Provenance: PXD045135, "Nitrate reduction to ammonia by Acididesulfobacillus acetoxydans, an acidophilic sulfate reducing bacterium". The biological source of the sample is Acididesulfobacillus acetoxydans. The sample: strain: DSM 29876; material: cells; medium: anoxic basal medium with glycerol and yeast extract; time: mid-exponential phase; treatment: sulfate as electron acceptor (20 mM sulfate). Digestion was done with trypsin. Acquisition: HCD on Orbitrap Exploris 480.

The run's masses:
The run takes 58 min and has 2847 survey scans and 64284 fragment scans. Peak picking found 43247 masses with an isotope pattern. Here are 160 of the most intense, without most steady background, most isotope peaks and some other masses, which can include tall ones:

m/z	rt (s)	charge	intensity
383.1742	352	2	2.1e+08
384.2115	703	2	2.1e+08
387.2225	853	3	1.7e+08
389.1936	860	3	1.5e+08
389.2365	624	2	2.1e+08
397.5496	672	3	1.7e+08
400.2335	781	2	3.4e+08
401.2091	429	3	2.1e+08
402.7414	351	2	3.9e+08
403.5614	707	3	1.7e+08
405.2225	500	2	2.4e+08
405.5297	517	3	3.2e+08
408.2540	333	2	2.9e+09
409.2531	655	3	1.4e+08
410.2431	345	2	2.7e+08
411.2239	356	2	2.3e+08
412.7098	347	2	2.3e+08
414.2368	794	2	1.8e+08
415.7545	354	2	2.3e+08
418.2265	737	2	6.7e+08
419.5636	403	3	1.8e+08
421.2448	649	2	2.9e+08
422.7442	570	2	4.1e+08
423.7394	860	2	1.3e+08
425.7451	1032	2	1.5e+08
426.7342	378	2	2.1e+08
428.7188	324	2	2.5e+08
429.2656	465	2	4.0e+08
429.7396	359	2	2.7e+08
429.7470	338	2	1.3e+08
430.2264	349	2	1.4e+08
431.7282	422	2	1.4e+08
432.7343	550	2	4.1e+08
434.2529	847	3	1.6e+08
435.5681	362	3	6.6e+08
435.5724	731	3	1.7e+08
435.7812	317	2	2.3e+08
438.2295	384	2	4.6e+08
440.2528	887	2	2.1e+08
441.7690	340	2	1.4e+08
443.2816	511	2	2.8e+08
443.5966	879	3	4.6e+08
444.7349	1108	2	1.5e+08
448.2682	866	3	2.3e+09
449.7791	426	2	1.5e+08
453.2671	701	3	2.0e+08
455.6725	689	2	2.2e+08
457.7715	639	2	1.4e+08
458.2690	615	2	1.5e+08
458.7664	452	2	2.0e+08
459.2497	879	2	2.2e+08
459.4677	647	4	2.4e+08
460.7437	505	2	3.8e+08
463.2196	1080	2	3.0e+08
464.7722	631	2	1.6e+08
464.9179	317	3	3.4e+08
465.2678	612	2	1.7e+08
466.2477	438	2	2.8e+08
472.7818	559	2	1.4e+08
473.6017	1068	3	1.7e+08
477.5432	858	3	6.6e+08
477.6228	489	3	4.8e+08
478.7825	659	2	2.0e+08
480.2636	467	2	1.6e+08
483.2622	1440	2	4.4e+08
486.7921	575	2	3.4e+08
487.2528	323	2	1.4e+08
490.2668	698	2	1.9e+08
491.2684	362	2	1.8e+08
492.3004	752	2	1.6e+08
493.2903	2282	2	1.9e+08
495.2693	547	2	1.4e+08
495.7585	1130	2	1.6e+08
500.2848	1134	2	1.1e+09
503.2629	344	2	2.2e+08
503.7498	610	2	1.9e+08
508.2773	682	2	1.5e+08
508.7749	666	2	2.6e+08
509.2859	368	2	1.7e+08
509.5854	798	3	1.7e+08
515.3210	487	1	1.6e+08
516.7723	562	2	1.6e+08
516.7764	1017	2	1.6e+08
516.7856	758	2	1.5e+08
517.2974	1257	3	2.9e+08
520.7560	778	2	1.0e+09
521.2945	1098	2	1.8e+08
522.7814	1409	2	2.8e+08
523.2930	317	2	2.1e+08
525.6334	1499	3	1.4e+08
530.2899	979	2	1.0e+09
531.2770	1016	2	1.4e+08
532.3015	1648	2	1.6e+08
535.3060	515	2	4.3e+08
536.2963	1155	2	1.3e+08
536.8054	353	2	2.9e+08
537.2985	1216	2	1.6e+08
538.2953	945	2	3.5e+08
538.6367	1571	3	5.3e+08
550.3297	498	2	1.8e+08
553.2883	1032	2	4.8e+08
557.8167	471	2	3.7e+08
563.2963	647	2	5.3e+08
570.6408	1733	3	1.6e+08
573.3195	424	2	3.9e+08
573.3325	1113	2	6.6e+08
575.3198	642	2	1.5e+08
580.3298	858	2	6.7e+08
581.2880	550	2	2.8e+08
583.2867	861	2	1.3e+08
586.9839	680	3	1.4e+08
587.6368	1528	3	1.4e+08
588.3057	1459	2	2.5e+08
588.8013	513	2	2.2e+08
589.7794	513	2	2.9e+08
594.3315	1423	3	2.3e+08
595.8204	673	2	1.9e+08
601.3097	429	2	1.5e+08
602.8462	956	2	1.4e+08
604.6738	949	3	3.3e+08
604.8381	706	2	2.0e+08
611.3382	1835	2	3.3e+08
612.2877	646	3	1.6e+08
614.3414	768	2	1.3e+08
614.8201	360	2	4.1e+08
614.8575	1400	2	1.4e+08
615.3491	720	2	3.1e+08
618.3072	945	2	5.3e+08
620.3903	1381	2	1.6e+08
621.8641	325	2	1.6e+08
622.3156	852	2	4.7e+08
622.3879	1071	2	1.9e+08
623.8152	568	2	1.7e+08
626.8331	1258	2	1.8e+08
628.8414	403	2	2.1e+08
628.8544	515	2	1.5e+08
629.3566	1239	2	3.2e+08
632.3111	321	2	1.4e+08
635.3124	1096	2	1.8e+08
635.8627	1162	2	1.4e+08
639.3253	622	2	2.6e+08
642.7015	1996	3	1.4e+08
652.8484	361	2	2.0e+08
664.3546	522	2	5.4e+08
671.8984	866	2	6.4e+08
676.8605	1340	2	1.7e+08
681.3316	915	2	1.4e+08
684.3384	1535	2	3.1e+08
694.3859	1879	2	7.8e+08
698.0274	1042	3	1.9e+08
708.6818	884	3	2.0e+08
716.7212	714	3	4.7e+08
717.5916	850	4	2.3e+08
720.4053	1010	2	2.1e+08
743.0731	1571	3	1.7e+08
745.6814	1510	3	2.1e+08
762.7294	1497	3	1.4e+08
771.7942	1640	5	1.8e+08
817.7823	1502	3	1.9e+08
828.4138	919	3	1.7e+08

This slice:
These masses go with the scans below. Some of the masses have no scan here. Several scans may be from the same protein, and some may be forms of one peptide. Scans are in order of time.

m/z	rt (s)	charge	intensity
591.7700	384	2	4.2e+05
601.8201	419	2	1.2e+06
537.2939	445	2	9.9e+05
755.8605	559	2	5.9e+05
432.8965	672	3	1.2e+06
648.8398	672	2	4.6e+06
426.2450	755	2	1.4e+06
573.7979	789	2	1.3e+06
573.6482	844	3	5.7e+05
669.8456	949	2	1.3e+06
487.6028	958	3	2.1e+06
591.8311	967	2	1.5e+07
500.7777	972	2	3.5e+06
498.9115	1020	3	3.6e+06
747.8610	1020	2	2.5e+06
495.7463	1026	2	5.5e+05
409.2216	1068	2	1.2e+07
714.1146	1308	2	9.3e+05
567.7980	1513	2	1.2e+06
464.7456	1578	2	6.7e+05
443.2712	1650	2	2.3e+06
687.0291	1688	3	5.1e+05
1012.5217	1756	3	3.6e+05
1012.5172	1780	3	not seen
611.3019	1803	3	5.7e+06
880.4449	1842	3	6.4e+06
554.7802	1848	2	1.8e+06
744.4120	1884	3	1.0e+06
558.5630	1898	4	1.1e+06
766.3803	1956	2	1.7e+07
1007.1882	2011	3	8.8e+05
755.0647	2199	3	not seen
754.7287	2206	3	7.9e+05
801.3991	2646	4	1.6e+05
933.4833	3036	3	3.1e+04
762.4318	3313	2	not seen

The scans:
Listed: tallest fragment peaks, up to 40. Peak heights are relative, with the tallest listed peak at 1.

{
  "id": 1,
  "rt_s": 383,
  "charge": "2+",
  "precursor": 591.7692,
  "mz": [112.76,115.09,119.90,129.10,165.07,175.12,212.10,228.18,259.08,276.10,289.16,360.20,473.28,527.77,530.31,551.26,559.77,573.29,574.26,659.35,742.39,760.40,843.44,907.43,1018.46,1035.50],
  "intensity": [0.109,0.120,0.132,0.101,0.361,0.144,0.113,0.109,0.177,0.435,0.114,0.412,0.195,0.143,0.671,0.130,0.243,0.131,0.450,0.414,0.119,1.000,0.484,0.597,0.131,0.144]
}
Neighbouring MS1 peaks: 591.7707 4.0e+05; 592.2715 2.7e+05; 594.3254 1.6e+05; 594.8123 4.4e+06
Top hit: M(+15.99)QM(+15.99)TEGIANR (99%)
Annotation: 760.40 [y7], 530.31 [y5], 907.43 [y8], 843.44 [y8-CH4SO], 276.10 [b2], 659.35 [y6], 360.20 [y3], 559.77 [parent-CH4SO 2+], 473.28 [y4], 259.08 [b2-NH3], 175.12 [y1], 1035.50 [y9], 1018.46 [y9-NH3], 742.39 [y7-H2O], 289.16 [y2], 212.10 [b2-CH4SO]

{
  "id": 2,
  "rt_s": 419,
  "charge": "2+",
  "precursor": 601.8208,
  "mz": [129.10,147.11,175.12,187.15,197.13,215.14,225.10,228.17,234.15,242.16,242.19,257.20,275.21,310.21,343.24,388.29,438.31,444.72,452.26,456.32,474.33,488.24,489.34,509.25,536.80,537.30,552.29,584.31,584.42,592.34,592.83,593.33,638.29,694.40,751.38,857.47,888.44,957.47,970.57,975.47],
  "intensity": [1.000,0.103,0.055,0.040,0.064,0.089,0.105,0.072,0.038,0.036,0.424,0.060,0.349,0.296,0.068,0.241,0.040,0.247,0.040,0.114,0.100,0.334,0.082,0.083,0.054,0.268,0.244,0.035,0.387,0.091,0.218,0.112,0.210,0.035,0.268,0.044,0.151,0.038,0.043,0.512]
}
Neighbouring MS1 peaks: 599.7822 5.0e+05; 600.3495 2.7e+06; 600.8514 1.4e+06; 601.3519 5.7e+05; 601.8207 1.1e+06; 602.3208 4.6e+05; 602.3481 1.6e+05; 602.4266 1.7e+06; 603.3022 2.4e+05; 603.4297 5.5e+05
Top hit: VKSHLENYGR (99%)
Annotation: 975.47 [y8], 488.24 [y8 2+], 751.38 [y6], 444.72 [y7 2+], 552.29 [y9 2+], 638.29 [y5], 888.44 [y7], 509.25 [y4], 228.17 [b2], 175.12 [y1], 452.26 [b4], 957.47 [y8-H2O], 694.40 [b6]

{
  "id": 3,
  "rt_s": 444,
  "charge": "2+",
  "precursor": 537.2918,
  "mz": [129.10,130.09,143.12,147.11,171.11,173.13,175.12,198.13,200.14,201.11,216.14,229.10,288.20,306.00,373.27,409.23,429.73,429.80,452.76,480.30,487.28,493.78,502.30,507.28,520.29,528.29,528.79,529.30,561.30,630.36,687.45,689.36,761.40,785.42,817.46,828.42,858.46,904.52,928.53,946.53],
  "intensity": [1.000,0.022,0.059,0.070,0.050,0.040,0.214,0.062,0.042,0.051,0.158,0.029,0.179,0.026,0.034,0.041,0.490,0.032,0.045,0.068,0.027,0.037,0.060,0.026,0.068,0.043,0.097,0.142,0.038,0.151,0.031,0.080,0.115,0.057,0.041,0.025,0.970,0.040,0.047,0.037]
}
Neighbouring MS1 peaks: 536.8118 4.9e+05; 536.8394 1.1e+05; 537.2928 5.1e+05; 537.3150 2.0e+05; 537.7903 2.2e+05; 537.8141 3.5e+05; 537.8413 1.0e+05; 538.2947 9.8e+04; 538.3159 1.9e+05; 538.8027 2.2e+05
Top hit: SKPMQEVVR (90%)
Annotation: 858.46 [y7], 429.73 [y7 2+], 175.12 [y1], 216.14 [b2], 630.36 [y5], 761.40 [y6], 198.13 [b2-H2O], 502.30 [y4], 201.11 [internal PM-CO], 528.29 [parent-H2O 2+], 493.78 [y8 2+], 229.10 [internal PM]
Probable second peptide in the scan: VGVKQASDIR (2+), giving 288.20 [y2], 561.30 [y5], 689.36 [y6], 785.42 [b8], 817.46 [y7]

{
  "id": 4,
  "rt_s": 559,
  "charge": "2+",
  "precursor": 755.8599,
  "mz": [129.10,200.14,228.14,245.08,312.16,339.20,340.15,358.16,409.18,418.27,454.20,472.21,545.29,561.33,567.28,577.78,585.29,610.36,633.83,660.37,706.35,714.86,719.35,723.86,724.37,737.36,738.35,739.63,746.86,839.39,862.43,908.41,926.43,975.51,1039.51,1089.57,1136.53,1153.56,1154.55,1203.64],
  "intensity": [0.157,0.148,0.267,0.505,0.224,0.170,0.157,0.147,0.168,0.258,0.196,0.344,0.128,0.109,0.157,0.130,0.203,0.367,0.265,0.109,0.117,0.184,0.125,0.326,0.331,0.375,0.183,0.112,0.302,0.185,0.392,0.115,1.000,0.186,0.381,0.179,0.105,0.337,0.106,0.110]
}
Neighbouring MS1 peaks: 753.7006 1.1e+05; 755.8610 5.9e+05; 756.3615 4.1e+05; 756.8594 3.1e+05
Top hit: EDINISDM(+15.99)TNKSK (99%)
Annotation: 926.43 [y8], 245.08 [b2], 862.43 [y8-CH4SO], 1039.51 [y9], 472.21 [b4], 1153.56 [y10], 724.37 [y6], 723.86 [parent-CH4SO 2+], 746.86 [parent-H2O 2+], 228.14 [internal IN], 633.83 [y11 2+], 585.29 [b5], 454.20 [b4-H2O], 839.39 [y7], 340.15 [b3-H2O], 129.10 [y1-H2O], 567.28 [b5-H2O], 200.14 [internal IN-CO], 358.16 [b3], 706.35 [y6-H2O], 908.41 [y8-H2O], 660.37 [y6-CH4SO], 1136.53 [y10-NH3]

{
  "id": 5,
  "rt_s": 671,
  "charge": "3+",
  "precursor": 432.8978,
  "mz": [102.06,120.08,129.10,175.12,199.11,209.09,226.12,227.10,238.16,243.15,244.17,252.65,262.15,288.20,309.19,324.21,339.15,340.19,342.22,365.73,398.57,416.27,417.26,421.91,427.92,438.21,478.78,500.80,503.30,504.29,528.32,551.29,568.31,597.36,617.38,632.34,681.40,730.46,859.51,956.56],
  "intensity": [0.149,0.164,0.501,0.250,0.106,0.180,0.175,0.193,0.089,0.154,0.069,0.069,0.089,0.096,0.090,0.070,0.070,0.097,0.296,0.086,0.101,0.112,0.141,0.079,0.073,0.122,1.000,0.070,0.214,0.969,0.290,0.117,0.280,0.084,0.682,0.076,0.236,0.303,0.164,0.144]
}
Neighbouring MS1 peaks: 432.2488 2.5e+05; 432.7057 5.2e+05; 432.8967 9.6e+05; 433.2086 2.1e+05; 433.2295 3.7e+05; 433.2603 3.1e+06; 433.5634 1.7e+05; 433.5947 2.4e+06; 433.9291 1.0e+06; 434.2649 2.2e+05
Top hit: SGHGVLNESQIR (90%)
Annotation: 175.12 [y1], 503.30 [y4], 243.15 [y4-H2O 2+], 102.06 [immonium E], 438.21 [b5], 551.29 [b6], 288.20 [y2], 632.34 [y5], 339.15 [b4]
Probable second peptide in the scan: NKVPEILSNKR (3+), giving 342.22 [b3], 417.26 [y3], 504.29 [y4], 568.31 [b5], 617.38 [y5], 681.40 [b6], 730.46 [y6], 859.51 [y7], 956.56 [y8]

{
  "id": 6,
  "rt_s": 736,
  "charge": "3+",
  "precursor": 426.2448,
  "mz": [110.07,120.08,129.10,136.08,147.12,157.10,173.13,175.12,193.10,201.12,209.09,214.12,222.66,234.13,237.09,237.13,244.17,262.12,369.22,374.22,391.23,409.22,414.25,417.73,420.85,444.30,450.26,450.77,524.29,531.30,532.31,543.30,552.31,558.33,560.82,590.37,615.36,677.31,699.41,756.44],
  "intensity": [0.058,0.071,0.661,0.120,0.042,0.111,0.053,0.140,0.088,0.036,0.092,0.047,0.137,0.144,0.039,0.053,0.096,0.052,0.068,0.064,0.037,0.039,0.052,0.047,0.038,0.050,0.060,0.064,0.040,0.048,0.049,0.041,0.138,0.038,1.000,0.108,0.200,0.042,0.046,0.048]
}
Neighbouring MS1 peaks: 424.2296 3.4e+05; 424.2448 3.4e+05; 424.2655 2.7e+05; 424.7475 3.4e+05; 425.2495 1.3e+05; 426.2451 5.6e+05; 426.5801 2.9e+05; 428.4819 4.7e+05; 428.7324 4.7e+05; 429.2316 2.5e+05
Top hit: GVGYNVKDLRR (99%)
Annotation: 560.82 [y9 2+], 129.10 [a2], 175.12 [y1], 552.31 [y9-NH3 2+], 222.66 [y3 2+], 136.08 [immonium Y], 157.10 [b2], 450.77 [y7 2+], 374.22 [y9 3+], 444.30 [y3], 532.31 [y8 2+], 214.12 [b3], 543.30 [b10-NH3 2+]

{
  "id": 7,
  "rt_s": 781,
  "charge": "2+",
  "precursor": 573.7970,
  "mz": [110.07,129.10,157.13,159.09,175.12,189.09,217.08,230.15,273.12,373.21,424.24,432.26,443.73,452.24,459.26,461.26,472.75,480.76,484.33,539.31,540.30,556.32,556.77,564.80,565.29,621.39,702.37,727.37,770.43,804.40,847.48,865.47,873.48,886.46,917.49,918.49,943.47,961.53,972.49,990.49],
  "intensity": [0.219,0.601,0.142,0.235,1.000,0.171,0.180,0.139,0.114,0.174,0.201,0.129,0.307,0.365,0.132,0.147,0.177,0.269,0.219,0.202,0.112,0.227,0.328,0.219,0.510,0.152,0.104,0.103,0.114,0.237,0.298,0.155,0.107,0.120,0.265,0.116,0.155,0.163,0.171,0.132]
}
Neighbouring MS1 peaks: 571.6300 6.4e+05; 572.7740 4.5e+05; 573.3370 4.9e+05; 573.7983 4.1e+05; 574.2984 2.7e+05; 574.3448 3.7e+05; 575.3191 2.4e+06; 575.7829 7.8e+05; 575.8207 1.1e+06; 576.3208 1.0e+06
Top hit: not identified

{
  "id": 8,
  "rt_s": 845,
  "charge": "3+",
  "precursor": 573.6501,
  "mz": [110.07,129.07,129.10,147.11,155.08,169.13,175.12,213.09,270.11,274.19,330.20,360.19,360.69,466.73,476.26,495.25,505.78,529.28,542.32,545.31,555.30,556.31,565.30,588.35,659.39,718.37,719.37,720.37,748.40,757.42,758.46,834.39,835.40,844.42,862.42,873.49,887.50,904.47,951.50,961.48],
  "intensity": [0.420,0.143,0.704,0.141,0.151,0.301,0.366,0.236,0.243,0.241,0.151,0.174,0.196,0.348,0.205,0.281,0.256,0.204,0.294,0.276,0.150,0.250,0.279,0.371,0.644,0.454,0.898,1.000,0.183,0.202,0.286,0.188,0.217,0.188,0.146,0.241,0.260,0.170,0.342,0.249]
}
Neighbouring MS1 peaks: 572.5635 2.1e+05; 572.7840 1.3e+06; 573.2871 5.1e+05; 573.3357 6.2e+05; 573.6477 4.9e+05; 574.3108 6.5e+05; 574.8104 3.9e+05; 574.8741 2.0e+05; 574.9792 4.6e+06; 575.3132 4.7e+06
Top hit: AGEQGKGFSVVAGEVRK (90%)
Annotation: 129.10 [y1-H2O], 659.39 [y6], 588.35 [y5], 758.46 [y7], 961.48 [b10], 330.20 [y6 2+], 862.42 [b9], 129.07 [b2], 147.11 [y1]

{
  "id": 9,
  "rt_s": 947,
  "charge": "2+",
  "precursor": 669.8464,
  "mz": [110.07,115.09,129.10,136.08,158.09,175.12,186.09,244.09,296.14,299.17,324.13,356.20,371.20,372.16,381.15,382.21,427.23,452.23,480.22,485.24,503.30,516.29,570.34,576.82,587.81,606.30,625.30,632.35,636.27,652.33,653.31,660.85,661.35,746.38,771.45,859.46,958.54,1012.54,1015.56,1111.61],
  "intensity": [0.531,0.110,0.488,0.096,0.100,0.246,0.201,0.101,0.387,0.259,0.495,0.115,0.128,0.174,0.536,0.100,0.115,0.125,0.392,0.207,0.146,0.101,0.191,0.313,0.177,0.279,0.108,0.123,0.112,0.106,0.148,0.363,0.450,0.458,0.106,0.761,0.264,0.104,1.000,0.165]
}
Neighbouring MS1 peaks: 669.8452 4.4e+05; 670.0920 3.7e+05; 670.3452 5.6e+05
Against scan 5, this peptide measures about 42.01 Da heavier. The peaks in common include scan 5's y1, y4 and y5. Moved by the same mass: scan 5's b4 to 381.15, b5 to 480.22.
Top hit: (+42.01)-SGHGVLNESQIR (99%)
Annotation: 1015.56 [y9], 859.46 [y7], 381.15 [b4], 110.07 [immonium H], 324.13 [b3], 746.38 [y6], 661.35 [parent-H2O 2+ iso1], 480.22 [b5], 296.14 [a3], 660.85 [parent-H2O 2+], 576.82 [y10 2+], 958.54 [y8], 175.12 [y1], 503.30 [y4], 452.23 [a5], 632.35 [y5], 244.09 [internal NE], 158.09 [y1-NH3]

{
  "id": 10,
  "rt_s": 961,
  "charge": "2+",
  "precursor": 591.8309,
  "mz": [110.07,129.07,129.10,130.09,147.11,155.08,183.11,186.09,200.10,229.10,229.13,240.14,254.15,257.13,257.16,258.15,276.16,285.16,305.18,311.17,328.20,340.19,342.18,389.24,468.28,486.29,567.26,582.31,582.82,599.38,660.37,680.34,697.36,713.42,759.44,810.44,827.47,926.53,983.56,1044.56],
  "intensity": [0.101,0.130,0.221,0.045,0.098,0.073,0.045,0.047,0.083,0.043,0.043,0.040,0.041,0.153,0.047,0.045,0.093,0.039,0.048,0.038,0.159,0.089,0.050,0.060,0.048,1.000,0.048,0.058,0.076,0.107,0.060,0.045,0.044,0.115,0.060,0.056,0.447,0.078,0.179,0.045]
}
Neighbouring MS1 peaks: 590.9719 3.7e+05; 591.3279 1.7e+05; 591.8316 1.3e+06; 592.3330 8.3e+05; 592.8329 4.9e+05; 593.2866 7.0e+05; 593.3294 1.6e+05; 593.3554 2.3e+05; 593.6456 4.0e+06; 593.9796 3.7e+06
Top hit: AGAGVNNIPLEK (99%)
Annotation: 486.29 [y4], 827.47 [y7], 129.10 [y1-H2O], 983.56 [y9], 257.13 [b4], 129.07 [b2], 713.42 [y6], 599.38 [y5], 147.11 [y1], 276.16 [y2], 340.19 [internal PLE], 200.10 [b3], 926.53 [y8], 389.24 [y3], 810.44 [y7-NH3], 342.18 [internal NNI], 468.28 [y4-H2O], 567.26 [b7-NH3], 186.09 [internal GAG], 258.15 [y2-H2O], 130.09 [y1-NH3], 680.34 [b8-NH3], 697.36 [b8], 229.13 [a4], 229.10 [internal NN], 285.16 [internal GAGV]

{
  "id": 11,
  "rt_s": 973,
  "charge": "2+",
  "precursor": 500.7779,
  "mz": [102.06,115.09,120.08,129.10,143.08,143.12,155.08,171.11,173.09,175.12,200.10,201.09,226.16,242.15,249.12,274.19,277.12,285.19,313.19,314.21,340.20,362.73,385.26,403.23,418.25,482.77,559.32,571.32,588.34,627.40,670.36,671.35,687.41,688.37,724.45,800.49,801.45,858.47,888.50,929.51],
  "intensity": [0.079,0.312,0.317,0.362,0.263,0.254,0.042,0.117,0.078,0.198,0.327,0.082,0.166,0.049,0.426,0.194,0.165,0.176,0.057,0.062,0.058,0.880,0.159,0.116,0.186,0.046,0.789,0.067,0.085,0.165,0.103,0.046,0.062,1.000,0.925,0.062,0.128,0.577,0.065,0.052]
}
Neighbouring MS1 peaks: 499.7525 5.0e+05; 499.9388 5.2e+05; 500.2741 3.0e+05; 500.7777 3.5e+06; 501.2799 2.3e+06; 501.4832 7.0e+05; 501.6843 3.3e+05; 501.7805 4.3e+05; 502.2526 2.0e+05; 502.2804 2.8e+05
Top hit: AAGLEGVEVR (99%)
Annotation: 688.37 [y6], 559.32 [y5], 858.47 [y8], 200.10 [b3], 115.09 [a2], 143.08 [b2], 143.12 [internal GL-CO], 175.12 [y1], 274.19 [y2], 285.19 [a4], 801.45 [y7], 171.11 [internal GL], 403.23 [y3], 670.36 [y6-H2O], 102.06 [immonium E], 313.19 [b4], 929.51 [y9], 242.15 [internal AGL]

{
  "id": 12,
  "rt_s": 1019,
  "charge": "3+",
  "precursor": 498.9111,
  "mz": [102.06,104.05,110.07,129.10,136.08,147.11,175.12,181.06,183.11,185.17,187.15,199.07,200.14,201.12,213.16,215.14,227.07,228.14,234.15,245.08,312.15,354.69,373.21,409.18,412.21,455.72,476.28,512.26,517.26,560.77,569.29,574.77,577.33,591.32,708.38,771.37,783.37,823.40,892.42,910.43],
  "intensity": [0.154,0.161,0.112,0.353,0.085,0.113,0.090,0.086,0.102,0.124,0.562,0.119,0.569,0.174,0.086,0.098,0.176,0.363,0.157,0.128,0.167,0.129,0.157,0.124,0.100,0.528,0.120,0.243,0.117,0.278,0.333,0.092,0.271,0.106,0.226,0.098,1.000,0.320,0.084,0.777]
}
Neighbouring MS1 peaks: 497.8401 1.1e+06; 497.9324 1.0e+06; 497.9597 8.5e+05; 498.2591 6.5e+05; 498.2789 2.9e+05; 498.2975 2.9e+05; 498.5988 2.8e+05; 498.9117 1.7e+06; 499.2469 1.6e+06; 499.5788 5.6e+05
Relative to scan 4, this peptide measures about 15.99 Da lighter. Shared peaks include scan 4's b2. Shifted by that mass: that scan's y6 to 708.38, y7 to 823.40, y8 to 910.43.
Top hit: EDINISDMTNKSK (99%)
Annotation: 910.43 [y8], 200.14 [internal IN-CO], 455.72 [y8 2+], 228.14 [internal IN], 129.10 [y1-H2O], 569.29 [y10 2+], 823.40 [y7], 560.77 [y10-NH3 2+], 577.33 [y5], 512.26 [y9 2+], 708.38 [y6], 227.07 [b2-H2O], 201.12 [internal IS], 104.05 [immonium M], 234.15 [y2], 102.06 [a1], 354.69 [y6 2+], 245.08 [b2], 476.28 [y4], 147.11 [y1], 183.11 [internal IS-H2O], 412.21 [y7 2+], 892.42 [y8-H2O]

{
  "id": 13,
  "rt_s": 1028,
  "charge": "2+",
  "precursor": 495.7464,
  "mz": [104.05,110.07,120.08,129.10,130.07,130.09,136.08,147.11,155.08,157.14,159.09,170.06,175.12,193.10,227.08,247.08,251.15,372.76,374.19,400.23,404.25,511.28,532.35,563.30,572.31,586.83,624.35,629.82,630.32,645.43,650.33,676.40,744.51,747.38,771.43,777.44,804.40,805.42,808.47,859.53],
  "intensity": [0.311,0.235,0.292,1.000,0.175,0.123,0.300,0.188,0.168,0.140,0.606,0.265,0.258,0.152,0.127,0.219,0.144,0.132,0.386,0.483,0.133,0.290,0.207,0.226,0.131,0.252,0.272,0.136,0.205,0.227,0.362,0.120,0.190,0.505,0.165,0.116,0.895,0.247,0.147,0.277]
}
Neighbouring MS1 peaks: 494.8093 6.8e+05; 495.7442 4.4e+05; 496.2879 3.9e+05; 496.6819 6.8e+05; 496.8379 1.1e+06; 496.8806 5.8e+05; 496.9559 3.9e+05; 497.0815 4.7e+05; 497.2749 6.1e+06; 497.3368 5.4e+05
Top hit: WGPSYPQR (99%)
Annotation: 804.40 [y7], 159.09 [immonium W], 747.38 [y6], 400.23 [y3], 374.19 [y6 2+], 650.33 [y5], 136.08 [immonium Y], 175.12 [y1], 563.30 [y4]

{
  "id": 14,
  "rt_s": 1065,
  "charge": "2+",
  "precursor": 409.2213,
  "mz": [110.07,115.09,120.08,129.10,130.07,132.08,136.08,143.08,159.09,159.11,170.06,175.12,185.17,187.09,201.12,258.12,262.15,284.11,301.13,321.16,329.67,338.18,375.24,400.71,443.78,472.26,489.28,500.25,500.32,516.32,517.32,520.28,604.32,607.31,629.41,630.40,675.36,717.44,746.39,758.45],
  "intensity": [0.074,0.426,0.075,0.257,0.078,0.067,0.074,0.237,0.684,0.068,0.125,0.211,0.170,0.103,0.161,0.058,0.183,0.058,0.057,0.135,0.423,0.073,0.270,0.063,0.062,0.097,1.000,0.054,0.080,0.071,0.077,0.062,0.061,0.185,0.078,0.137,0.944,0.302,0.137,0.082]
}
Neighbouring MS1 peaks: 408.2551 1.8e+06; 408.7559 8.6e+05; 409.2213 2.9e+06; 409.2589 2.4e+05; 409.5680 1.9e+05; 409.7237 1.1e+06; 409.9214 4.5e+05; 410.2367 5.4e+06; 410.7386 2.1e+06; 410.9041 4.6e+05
Top hit: AAWNLSR (99%)
Annotation: 489.28 [y4], 675.36 [y5], 159.09 [immonium W], 115.09 [a2], 329.67 [y5-NH3 2+], 375.24 [y3], 143.08 [b2], 175.12 [y1], 262.15 [y2], 201.12 [internal LS], 746.39 [y6], 472.26 [y4-NH3], 338.18 [y5 2+], 400.71 [parent-NH3 2+], 258.12 [internal AW], 301.13 [internal WN]

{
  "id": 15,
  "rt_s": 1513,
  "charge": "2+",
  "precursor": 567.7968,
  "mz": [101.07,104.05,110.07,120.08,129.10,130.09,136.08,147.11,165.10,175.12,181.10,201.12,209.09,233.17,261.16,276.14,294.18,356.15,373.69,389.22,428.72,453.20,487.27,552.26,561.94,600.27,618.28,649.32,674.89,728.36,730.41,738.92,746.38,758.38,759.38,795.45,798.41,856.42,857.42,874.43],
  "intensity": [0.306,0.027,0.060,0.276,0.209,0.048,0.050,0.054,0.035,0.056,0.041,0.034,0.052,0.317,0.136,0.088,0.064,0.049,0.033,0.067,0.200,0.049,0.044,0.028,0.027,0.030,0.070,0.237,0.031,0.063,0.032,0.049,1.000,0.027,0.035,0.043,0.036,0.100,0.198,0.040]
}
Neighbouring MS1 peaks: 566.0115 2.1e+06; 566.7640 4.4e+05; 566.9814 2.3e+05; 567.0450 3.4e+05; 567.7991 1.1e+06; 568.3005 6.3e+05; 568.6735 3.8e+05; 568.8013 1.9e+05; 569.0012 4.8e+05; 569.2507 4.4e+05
Top hit: LFQPPEEFK (99%)
Annotation: 746.38 [y6], 233.17 [a2], 101.07 [immonium Q], 120.08 [immonium F], 649.32 [y5], 129.10 [y1-H2O], 428.72 [y7-H2O 2+], 857.42 [y7-NH3], 261.16 [b2], 856.42 [y7-H2O], 276.14 [internal FQ], 389.22 [b3], 294.18 [y2], 728.36 [y6-H2O], 147.11 [y1], 356.15 [internal PEE], 453.20 [internal PPEE], 130.09 [y1-NH3], 874.43 [y7], 373.69 [y6 2+], 600.27 [internal PPEEF], 552.26 [y4]

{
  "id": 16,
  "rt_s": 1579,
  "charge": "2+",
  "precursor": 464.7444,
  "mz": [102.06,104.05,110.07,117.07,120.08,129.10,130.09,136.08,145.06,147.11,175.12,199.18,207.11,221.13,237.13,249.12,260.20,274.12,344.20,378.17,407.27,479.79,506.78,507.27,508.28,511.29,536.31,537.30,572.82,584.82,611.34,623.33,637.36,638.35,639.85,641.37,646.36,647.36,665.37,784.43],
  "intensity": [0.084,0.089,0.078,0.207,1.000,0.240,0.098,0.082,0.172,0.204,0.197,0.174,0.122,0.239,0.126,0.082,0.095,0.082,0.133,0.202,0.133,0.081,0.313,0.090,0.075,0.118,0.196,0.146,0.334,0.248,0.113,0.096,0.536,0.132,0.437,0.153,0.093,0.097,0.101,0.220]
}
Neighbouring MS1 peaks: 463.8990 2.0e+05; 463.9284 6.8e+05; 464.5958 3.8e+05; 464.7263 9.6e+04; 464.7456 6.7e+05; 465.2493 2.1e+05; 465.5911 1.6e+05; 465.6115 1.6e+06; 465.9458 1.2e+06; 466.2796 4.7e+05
Top hit: GSFTEFIK (99%)
Annotation: 120.08 [immonium F], 637.36 [y5], 129.10 [y1-H2O], 784.43 [y6], 117.07 [a2], 147.11 [y1], 378.17 [internal FTE], 536.31 [y4], 145.06 [b2], 407.27 [y3], 130.09 [y1-NH3], 260.20 [y2], 102.06 [immonium E], 274.12 [b3-H2O]

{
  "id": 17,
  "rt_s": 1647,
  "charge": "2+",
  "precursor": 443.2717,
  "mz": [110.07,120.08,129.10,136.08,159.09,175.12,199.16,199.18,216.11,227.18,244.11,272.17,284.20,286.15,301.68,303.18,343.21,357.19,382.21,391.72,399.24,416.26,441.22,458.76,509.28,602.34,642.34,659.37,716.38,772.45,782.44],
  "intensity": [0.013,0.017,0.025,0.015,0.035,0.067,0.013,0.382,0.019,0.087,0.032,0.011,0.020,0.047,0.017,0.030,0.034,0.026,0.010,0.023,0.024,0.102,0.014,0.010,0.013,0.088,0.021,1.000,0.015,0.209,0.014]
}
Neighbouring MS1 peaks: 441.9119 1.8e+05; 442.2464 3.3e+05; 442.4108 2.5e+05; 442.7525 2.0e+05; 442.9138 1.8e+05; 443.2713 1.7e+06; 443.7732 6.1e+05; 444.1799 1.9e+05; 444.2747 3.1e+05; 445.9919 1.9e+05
Top hit: LLGWIQR (99%)
Annotation: 659.37 [y5], 199.18 [a2], 772.45 [y6], 416.26 [y3], 602.34 [y4], 227.18 [b2], 175.12 [y1], 286.15 [y2-NH3], 159.09 [immonium W], 244.11 [internal GW], 303.18 [y2], 357.19 [internal LGW], 399.24 [y3-NH3], 642.34 [y5-NH3], 284.20 [b3], 216.11 [internal GW-CO], 301.68 [y4 2+]

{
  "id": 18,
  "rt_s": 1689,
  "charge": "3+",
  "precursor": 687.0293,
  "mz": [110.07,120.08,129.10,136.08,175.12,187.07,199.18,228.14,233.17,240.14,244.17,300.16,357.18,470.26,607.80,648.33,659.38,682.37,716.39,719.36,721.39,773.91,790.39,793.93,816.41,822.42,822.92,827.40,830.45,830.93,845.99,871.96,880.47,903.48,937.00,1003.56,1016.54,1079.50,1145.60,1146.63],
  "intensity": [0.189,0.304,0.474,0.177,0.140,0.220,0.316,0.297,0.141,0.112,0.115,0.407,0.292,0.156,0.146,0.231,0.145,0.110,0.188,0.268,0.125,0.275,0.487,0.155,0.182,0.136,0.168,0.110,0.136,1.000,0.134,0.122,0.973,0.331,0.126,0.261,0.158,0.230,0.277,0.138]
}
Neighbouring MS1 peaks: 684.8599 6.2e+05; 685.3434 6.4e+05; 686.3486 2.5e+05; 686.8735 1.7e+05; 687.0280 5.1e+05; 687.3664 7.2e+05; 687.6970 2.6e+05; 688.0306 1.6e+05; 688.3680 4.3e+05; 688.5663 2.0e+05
Top hit: DAIVNDDDMIAALRSGRVK (90%)
Annotation: 830.93 [y15 2+], 880.47 [y16 2+], 129.10 [y1-H2O], 300.16 [b3], 773.91 [y14 2+], 187.07 [b2], 716.39 [y13 2+], 822.92 [y15-NH3 2+ iso1], 822.42 [y15-NH3 2+], 871.96 [y16-NH3 2+]
Probable second peptide in the scan: VQELLAAGMDVAR (2+), giving 175.12 [y1], 228.14 [b2], 357.18 [b3], 470.26 [b4], 719.36 [y7], 790.39 [y8], 903.48 [y9], 1145.60 [y11]

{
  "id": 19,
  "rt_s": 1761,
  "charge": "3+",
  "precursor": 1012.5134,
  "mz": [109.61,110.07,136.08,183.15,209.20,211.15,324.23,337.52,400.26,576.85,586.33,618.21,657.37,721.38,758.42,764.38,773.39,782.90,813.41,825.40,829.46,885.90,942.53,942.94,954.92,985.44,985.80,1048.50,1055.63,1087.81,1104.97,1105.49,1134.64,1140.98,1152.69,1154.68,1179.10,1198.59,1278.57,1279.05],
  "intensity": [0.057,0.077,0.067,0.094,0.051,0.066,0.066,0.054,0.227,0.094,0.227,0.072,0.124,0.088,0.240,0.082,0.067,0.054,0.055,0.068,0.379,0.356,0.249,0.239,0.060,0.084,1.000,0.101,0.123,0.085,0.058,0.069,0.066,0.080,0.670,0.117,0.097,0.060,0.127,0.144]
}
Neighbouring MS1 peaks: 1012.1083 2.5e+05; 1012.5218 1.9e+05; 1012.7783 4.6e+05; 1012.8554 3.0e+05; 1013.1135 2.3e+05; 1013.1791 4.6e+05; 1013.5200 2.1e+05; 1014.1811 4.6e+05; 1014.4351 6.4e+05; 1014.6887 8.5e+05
Top hit: YVAIHHPFTSPM(+15.99)EEDLPLLATAPQSVR (90%)
Annotation: 1152.69 [y11], 829.46 [y8], 885.90 [b15 2+], 942.53 [y9], 758.42 [y7], 586.33 [y5], 657.37 [y6], 1055.63 [y10], 576.85 [y11 2+], 183.15 [internal LP-CO], 721.38 [b6], 110.07 [immonium H], 618.21 [internal PM(+15.99)EED], 136.08 [immonium Y], 211.15 [internal LP]

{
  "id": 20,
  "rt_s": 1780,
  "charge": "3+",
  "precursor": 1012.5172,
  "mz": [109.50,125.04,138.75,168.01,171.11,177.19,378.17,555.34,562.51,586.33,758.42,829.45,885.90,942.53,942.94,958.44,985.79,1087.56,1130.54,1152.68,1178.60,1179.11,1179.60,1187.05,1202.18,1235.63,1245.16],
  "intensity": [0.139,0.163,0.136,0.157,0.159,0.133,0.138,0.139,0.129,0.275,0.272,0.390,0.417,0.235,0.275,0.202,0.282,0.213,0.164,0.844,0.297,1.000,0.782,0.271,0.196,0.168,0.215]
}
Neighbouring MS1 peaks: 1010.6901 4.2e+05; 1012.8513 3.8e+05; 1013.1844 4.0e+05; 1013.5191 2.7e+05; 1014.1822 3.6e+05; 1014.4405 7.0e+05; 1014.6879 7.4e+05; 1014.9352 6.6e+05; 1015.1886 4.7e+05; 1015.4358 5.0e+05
The same precursor as scan 19 and at about the same time. Recurring here: scan 19's b15 2+, y5, y7, y8, y9 and y11.
Top hit: YVAIHHPFTSPM(+15.99)EEDLPLLATAPQSVR (60%)
Annotation: 1152.68 [y11], 885.90 [b15 2+], 829.45 [y8], 586.33 [y5], 758.42 [y7], 942.53 [y9]

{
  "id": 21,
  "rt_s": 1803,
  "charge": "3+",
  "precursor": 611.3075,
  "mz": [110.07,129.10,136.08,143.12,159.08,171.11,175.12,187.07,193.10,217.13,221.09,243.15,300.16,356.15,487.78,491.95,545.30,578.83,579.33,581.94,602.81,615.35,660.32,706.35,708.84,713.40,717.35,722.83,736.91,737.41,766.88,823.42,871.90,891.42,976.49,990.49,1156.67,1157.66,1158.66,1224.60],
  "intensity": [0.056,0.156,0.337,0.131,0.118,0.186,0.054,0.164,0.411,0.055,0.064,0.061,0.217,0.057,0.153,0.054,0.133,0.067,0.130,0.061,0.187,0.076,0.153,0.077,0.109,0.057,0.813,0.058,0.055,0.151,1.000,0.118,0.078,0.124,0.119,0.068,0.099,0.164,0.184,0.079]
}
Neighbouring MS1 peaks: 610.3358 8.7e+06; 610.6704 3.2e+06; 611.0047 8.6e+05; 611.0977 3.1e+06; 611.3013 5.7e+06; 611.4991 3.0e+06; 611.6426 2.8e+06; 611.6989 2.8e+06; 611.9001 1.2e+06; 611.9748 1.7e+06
Against scan 18, the neutral mass is about 227.17 Da lighter. Recurring here: that scan's b2 and b3. Shifted by that mass, divided by the ion's charge: scan 18's y13 2+ to 602.81 (y11 2+ here), y14 2+ to 660.32 (y12 2+ here), y15 2+ to 717.35 (y13 2+ here), y16 2+ to 766.88 (y14 2+ here).
Top hit: DAIVNDDDMIAALRSGR (99%)
Annotation: 766.88 [y14 2+], 717.35 [y13 2+], 300.16 [b3], 602.81 [y11 2+], 187.07 [b2], 660.32 [y12 2+], 487.78 [y9 2+], 545.30 [y10 2+], 823.42 [y15 2+], 159.08 [a2], 708.84 [y13-NH3 2+], 713.40 [y7-NH3], 175.12 [y1]

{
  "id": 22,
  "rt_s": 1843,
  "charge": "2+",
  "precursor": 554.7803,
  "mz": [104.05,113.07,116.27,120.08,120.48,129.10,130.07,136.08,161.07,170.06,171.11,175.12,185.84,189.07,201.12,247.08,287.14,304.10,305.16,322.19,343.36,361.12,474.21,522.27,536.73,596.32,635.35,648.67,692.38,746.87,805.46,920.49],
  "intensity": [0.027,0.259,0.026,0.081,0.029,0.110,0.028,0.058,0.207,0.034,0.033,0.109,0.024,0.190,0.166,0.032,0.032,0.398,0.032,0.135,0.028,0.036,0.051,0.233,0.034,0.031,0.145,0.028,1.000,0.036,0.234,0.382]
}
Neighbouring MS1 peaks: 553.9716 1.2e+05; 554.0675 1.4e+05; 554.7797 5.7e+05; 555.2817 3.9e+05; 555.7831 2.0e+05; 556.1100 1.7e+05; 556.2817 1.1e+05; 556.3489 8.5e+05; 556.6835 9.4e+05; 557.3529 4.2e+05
Top hit: GMDIGLAEFR (99%)
Annotation: 692.38 [y6], 304.10 [b3], 920.49 [y8], 805.46 [y7], 522.27 [y4], 161.07 [a2], 189.07 [b2], 635.35 [y5], 322.19 [y2], 175.12 [y1], 120.08 [immonium F], 474.21 [b5], 171.11 [internal IG], 305.16 [y2-NH3], 247.08 [internal MD], 104.05 [immonium M]

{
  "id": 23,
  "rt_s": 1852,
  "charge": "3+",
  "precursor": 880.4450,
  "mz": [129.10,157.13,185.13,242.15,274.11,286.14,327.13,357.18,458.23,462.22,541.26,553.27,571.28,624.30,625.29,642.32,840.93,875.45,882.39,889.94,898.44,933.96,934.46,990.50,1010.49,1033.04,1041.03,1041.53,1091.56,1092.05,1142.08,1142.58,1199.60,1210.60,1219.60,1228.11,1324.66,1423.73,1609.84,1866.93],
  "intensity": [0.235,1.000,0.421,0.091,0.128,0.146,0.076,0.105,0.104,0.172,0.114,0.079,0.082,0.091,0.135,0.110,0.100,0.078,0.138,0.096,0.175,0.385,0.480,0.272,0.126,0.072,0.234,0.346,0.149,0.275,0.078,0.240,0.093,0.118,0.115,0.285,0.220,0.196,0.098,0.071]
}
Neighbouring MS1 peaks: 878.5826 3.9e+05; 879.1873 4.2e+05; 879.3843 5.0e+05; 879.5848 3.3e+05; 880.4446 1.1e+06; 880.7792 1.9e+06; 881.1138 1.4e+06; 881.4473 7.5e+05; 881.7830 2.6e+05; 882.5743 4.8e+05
Top hit: ALGDTTTLADASVVNSLKEQYKDEA (99%)
Annotation: 157.13 [a2], 934.46 [y17 2+ iso1], 185.13 [b2], 933.96 [y17 2+], 1041.53 [y19 2+ iso1], 1228.11 [y23 2+], 990.50 [y18 2+], 1041.03 [y19 2+], 1324.66 [y11], 1423.73 [y12], 898.44 [y16 2+], 462.22 [y4], 1091.56 [y20 2+], 286.14 [internal LGD], 882.39 [y7], 625.29 [y5], 274.11 [internal GDT], 1010.49 [y8], 1210.60 [y10], 1219.60 [y23-NH3 2+], 541.26 [b6-H2O], 642.32 [b7-H2O], 357.18 [b4], 458.23 [b5], 840.93 [y15 2+], 1609.84 [y14], 889.94 [y16-NH3 2+], 1199.60 [y22 2+], 242.15 [b3], 1142.08 [y21 2+], 1866.93 [y17]

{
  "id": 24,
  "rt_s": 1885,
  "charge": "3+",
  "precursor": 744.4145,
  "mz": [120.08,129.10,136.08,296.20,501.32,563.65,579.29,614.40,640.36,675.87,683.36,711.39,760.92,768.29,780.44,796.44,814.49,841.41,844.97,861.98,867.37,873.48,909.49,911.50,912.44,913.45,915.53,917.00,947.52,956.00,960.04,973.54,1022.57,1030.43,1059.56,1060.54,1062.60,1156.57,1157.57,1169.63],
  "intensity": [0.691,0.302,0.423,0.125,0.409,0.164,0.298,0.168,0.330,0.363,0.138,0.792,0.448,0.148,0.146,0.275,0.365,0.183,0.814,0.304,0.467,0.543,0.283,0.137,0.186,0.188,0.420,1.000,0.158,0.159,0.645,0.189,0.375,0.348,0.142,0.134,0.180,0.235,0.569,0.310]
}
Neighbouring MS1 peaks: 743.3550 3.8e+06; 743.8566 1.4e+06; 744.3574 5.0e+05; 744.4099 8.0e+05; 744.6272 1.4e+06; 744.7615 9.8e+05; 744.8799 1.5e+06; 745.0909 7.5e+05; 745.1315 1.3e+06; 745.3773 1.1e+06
Top hit: IGALARPDDIFFTAELPKTR (90%)
Annotation: 120.08 [immonium F], 915.53 [y8], 501.32 [y4], 1022.57 [b10], 814.49 [y7], 1169.63 [b11], 909.49 [b9], 1062.60 [y9], 614.40 [y5], 1059.56 [y19 2+]

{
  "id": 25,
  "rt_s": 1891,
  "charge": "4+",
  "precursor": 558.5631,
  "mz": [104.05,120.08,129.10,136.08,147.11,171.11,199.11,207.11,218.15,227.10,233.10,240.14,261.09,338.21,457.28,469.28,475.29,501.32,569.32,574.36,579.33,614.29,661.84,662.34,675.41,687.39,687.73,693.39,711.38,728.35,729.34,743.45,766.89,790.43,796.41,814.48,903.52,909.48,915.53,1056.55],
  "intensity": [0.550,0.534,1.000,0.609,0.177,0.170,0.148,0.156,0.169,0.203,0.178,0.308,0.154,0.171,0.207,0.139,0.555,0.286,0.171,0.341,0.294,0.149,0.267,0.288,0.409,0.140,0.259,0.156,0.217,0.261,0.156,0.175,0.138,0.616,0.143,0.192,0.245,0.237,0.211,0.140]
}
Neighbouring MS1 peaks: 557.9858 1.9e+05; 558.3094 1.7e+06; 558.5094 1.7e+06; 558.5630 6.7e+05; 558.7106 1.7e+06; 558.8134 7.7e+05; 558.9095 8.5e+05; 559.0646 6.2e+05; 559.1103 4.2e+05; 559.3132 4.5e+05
The same neutral mass as scan 24, at another charge and at about the same time. Shared peaks include scan 24's b9, y4, y7 and y8.
Top hit: IGALARPDDIFFTAELPKTR (90%)
Annotation: 120.08 [immonium F], 501.32 [y4], 909.48 [b9], 915.53 [y8], 814.48 [y7], 743.45 [y6], 171.11 [b2]

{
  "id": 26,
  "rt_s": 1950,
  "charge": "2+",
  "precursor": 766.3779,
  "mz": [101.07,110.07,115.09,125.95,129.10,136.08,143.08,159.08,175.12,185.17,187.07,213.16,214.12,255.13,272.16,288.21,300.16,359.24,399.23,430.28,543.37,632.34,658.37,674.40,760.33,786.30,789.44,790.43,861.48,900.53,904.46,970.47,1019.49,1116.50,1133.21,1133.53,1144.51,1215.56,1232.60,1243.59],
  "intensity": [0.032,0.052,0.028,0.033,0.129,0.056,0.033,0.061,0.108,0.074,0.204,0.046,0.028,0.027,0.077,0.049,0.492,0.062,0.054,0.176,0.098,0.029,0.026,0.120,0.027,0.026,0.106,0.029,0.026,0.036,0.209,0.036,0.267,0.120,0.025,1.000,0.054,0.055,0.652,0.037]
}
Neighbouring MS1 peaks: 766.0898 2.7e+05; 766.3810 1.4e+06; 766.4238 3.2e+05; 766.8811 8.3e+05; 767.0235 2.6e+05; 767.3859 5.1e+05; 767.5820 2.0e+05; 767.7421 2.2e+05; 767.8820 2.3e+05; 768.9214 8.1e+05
Against scan 21, this peptide measures about 300.16 Da lighter. Shared peaks include scan 21's b2, b3 and y1.
Top hit: DAIVNDDDMIAALR (99%)
Annotation: 1133.53 [y10], 1232.60 [y11], 300.16 [b3], 1019.49 [y9], 904.46 [y8], 187.07 [b2], 430.28 [y4], 1116.50 [y10-NH3], 674.40 [y6], 175.12 [y1], 789.44 [y7], 543.37 [y5], 272.16 [a3], 185.17 [internal IV-CO], 359.24 [y3], 159.08 [a2], 1215.56 [y11-NH3], 399.23 [b4], 288.21 [y2], 213.16 [internal IV], 143.08 [internal AA], 115.09 [internal AA-CO], 214.12 [internal VN]

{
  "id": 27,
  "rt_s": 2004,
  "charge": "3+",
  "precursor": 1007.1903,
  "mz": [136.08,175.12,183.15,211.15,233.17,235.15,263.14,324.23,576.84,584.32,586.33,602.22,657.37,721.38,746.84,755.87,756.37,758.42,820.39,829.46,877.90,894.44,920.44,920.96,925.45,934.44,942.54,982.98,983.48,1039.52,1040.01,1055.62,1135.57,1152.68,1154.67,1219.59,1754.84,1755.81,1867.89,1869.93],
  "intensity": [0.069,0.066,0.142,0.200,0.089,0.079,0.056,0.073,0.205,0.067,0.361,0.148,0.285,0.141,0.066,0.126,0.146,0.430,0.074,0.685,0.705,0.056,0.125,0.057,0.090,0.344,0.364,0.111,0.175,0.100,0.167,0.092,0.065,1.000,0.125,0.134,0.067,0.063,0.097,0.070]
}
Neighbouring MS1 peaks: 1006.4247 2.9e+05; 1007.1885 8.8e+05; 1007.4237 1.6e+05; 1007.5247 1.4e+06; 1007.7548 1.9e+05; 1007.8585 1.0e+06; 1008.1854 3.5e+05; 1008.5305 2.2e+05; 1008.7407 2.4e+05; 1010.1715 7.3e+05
Relative to scan 19, the neutral mass is about 15.97 Da lighter. The peaks in common include that scan's y5, y6, y7, y8, y9, y10, y11 and y11 2+. Shifted by that mass, divided by the ion's charge: scan 19's b15 2+ to 877.90.
Top hit: YVAIHHPFTSPMEEDLPLLATAPQSVR (99%)
Annotation: 1152.68 [y11], 877.90 [b15 2+], 829.46 [y8], 758.42 [y7], 942.54 [y9], 586.33 [y5], 934.44 [b16 2+], 657.37 [y6], 576.84 [y11 2+], 211.15 [internal LP], 983.48 [b17 2+ iso1], 602.22 [internal PMEED], 756.37 [b13 2+ iso1], 183.15 [internal LP-CO], 721.38 [b6], 755.87 [b13 2+], 982.98 [b17 2+], 1039.52 [b18 2+], 1867.89 [b16], 1055.62 [y10], 925.45 [b16-H2O 2+], 235.15 [a2], 820.39 [b14 2+], 324.23 [internal LPL], 136.08 [immonium Y], 584.32 [b5], 175.12 [y1], 1135.57 [b10-H2O], 263.14 [b2]

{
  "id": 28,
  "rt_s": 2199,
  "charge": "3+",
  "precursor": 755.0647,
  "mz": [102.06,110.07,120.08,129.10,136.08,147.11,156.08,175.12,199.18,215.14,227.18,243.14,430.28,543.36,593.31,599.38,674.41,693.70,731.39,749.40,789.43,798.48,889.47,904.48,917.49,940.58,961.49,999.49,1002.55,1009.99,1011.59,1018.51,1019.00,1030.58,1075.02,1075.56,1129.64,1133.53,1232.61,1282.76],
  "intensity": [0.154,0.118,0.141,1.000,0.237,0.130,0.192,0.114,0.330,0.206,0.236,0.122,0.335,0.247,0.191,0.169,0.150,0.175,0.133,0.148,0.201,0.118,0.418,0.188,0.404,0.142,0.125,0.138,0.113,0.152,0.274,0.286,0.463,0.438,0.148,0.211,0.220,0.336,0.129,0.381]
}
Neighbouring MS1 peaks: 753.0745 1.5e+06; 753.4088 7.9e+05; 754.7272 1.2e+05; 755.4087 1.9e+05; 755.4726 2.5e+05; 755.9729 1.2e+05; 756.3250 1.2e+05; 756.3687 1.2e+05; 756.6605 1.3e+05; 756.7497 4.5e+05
Top hit: ILNFSRDAIVNDDDMIAALR as its M+1 isotope (99%)
Annotation: 1019.00 [y18 2+ iso1], 1030.58 [b9], 917.49 [b8], 1133.53 [y10], 430.28 [y4], 199.18 [a2], 1018.51 [y18 2+], 543.36 [y5], 227.18 [b2], 1129.64 [b10], 789.43 [y7], 904.48 [y8], 1009.99 [y18-NH3 2+], 674.41 [y6], 120.08 [immonium F], 1232.61 [y11], 961.49 [y17 2+], 175.12 [y1]

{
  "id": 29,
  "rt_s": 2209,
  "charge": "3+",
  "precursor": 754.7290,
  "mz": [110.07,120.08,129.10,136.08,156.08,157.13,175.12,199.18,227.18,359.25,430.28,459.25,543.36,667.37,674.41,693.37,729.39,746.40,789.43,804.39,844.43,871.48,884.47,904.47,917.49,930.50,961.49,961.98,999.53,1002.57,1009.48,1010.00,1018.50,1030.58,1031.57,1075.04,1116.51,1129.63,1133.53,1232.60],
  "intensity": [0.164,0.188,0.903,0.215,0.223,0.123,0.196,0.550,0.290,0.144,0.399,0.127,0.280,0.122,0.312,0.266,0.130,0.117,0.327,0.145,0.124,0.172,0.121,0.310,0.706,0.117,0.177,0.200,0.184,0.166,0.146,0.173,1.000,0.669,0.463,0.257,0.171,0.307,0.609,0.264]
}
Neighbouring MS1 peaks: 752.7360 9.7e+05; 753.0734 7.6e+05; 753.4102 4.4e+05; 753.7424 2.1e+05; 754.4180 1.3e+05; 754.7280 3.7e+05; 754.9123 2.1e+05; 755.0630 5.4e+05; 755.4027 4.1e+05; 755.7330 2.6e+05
Compared with scan 26, the neutral mass is about 730.42 Da heavier. The peaks in common include scan 26's y3, y4, y5, y6, y7, y8, y10 and y11. Shifted by that mass: that scan's b2 to 917.49 (b8 here), b3 to 1030.58 (b9 here), b4 to 1129.63 (b10 here).
Top hit: ILNFSRDAIVNDDDMIAALR (99%)
Annotation: 1018.50 [y18 2+], 917.49 [b8], 1030.58 [b9], 1133.53 [y10], 199.18 [a2], 430.28 [y4], 789.43 [y7], 674.41 [y6], 904.47 [y8], 1129.63 [b10], 227.18 [b2], 543.36 [y5], 1232.60 [y11], 1075.04 [y19 2+], 175.12 [y1], 120.08 [immonium F], 961.49 [y17 2+], 1010.00 [y18-NH3 2+], 1116.51 [y10-NH3], 1009.48 [y18-H2O 2+], 359.25 [y3], 459.25 [b8 2+], 844.43 [y15 2+]

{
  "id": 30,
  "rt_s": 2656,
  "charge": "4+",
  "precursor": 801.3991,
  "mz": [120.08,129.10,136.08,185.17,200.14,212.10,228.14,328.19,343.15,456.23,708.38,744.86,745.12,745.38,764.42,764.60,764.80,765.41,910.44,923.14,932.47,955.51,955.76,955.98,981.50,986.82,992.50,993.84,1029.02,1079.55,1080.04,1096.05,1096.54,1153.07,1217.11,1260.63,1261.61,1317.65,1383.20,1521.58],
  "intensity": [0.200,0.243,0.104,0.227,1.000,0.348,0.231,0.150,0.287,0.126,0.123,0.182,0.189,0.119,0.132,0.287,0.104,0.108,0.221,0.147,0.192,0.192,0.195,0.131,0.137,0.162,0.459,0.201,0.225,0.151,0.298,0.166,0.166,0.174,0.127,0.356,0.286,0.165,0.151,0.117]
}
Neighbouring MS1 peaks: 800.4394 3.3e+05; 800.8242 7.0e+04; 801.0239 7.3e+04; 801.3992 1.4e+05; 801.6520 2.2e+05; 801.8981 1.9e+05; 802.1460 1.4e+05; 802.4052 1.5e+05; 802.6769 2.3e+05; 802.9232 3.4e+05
Top hit: NIPNMLSQFTSTFAREDINISDMTNKSK (90%)
Annotation: 200.14 [a2], 992.50 [y26 3+], 1260.63 [y22 2+], 343.15 [internal PNM], 129.10 [y1-H2O], 228.14 [b2], 1029.02 [y18 2+], 910.44 [y8], 120.08 [immonium F], 1153.07 [y20 2+], 1317.65 [b12-NH3], 1079.55 [y19 2+], 1217.11 [y21 2+], 456.23 [internal IPNM], 708.38 [y6]

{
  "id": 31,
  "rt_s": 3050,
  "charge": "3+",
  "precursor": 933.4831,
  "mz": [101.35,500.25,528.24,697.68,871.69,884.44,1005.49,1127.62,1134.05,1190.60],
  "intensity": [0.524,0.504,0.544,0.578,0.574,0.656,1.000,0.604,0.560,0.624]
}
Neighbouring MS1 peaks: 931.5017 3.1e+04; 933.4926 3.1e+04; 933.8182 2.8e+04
Top hit: STQDIAHM(+15.99)VDNVRQVGLELGSLAESL (50%)
Annotation: 1005.49 [b18 2+], 884.44 [b16 2+], 1190.60 [b22 2+], 1134.05 [b21 2+], 528.24 [b5-NH3]

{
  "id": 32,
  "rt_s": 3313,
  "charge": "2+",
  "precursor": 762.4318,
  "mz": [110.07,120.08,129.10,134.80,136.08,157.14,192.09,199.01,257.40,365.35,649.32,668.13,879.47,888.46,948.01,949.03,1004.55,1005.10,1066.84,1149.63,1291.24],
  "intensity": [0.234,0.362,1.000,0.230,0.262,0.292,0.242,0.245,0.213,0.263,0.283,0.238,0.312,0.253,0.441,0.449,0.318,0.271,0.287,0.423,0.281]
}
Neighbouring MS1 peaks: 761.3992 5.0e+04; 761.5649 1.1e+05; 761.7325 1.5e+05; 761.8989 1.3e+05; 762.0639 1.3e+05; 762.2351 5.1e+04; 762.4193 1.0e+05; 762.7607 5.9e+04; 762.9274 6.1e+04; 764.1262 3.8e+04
Top hit: KM(+15.99)VDLAYRRLSR (60%)
Annotation: 1149.63 [b9], 136.08 [immonium Y]

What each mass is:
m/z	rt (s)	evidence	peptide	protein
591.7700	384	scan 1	M(+15.99)QM(+15.99)TEGIANR	Methyl-accepting chemotaxis protein (MCP) signalling domain (A0A8S0Y064)
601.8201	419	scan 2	VKSHLENYGR	Stage 0 sporulation protein A homolog (A0A8S0WEL8)
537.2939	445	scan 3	SKPMQEVVR	Arginine utilization regulatory protein RocR (A0A8S0WMF0)
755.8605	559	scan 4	EDINISDM(+15.99)TNKSK	D-3-phosphoglycerate dehydrogenase (A0A8S0XAA9)
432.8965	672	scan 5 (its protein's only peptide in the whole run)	SGHGVLNESQIR	RmlC-like jelly roll fold (A0A8S0X5S4) (rests on one peptide)
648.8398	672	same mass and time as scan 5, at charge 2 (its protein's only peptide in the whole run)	SGHGVLNESQIR	RmlC-like jelly roll fold (A0A8S0X5S4) (rests on one peptide)
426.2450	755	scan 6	GVGYNVKDLRR	rex
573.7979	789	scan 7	unassigned	-
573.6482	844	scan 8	AGEQGKGFSVVAGEVRK	Methyl-accepting chemotaxis protein (MCP) signalling domain (A0A8S0Y064)
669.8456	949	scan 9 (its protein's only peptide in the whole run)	(+42.01)-SGHGVLNESQIR	RmlC-like jelly roll fold (A0A8S0X5S4) (rests on one peptide)
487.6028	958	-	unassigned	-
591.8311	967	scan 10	AGAGVNNIPLEK	D-3-phosphoglycerate dehydrogenase (A0A8S0XAA9)
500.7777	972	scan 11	AAGLEGVEVR	Conserved domain protein (A0A8S0XAX0)
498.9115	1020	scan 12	EDINISDMTNKSK	D-3-phosphoglycerate dehydrogenase (A0A8S0XAA9)
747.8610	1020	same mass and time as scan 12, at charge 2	EDINISDMTNKSK	D-3-phosphoglycerate dehydrogenase (A0A8S0XAA9)
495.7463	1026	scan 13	WGPSYPQR	acsA
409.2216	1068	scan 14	AAWNLSR	D-3-phosphoglycerate dehydrogenase (A0A8S0XAA9)
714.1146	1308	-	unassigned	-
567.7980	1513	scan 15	LFQPPEEFK	acsA
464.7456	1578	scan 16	GSFTEFIK	NAD dependent epimerase/dehydratase family (A0A8S0WI76)
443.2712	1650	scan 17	LLGWIQR	aspS
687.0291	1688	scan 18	DAIVNDDDMIAALRSGRVK	D-3-phosphoglycerate dehydrogenase (A0A8S0XAA9)
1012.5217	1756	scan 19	YVAIHHPFTSPM(+15.99)EEDLPLLATAPQSVR	aspS
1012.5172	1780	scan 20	YVAIHHPFTSPM(+15.99)EEDLPLLATAPQSVR (uncertain)	aspS, if the peptide is right
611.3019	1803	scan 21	DAIVNDDDMIAALRSGR	D-3-phosphoglycerate dehydrogenase (A0A8S0XAA9)
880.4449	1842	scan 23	ALGDTTTLADASVVNSLKEQYKDEA	acsA
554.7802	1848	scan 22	GMDIGLAEFR	Conserved domain protein (A0A8S0XAX0)
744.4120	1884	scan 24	IGALARPDDIFFTAELPKTR	acsA
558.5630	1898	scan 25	IGALARPDDIFFTAELPKTR	acsA
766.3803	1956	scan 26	DAIVNDDDMIAALR	D-3-phosphoglycerate dehydrogenase (A0A8S0XAA9)
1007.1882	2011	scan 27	YVAIHHPFTSPMEEDLPLLATAPQSVR	aspS
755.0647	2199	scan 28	ILNFSRDAIVNDDDMIAALR as its M+1 isotope	D-3-phosphoglycerate dehydrogenase (A0A8S0XAA9)
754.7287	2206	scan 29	ILNFSRDAIVNDDDMIAALR	D-3-phosphoglycerate dehydrogenase (A0A8S0XAA9)
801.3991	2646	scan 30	NIPNMLSQFTSTFAREDINISDMTNKSK	D-3-phosphoglycerate dehydrogenase (A0A8S0XAA9)
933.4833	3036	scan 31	STQDIAHM(+15.99)VDNVRQVGLELGSLAESL (uncertain)	Methyl-accepting chemotaxis protein (MCP) signalling domain (A0A8S0Y064), if the peptide is right
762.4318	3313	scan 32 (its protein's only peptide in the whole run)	KM(+15.99)VDLAYRRLSR (uncertain)	Methyltransferase type 11 (A0A8S0WQ02), if the peptide is right (rests on one peptide)

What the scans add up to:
- Scans 1 and 8: 2 peptides of Methyl-accepting chemotaxis protein (MCP) signalling domain (DEACI_0168, A0A8S0Y064). These scans cover residues 1-10 and 201-217 of its 285 residues. Scan 31 may belong here too.
- Scans 4, 10, 12, 14, 18, 21, 26, 28, 29 and 30: 8 peptides of D-3-phosphoglycerate dehydrogenase (DEACI_0272, A0A8S0XAA9). These scans cover residues 56-67, 172-178, 224-248 and 325-352 of its 387 residues.
- Scans 11 and 22: 2 peptides of Conserved domain protein (DEACI_1079, A0A8S0XAX0). These scans cover residues 37-46 and 60-69 of its 354 residues.
- Scans 13, 15, 23, 24 and 25: 4 peptides of Acetyl-coenzyme A synthetase (acsA, A0A8S0W2W4). These scans cover residues 15-23, 367-374, 587-606 and 623-647 of its 647 residues.
- Scans 17, 19 and 27: 2 peptides of Aspartate--tRNA(Asp/Asn) ligase (aspS, A0A8S0WGA1). These scans cover residues 24-30 and 447-473 of its 594 residues. Scan 20 may belong here too.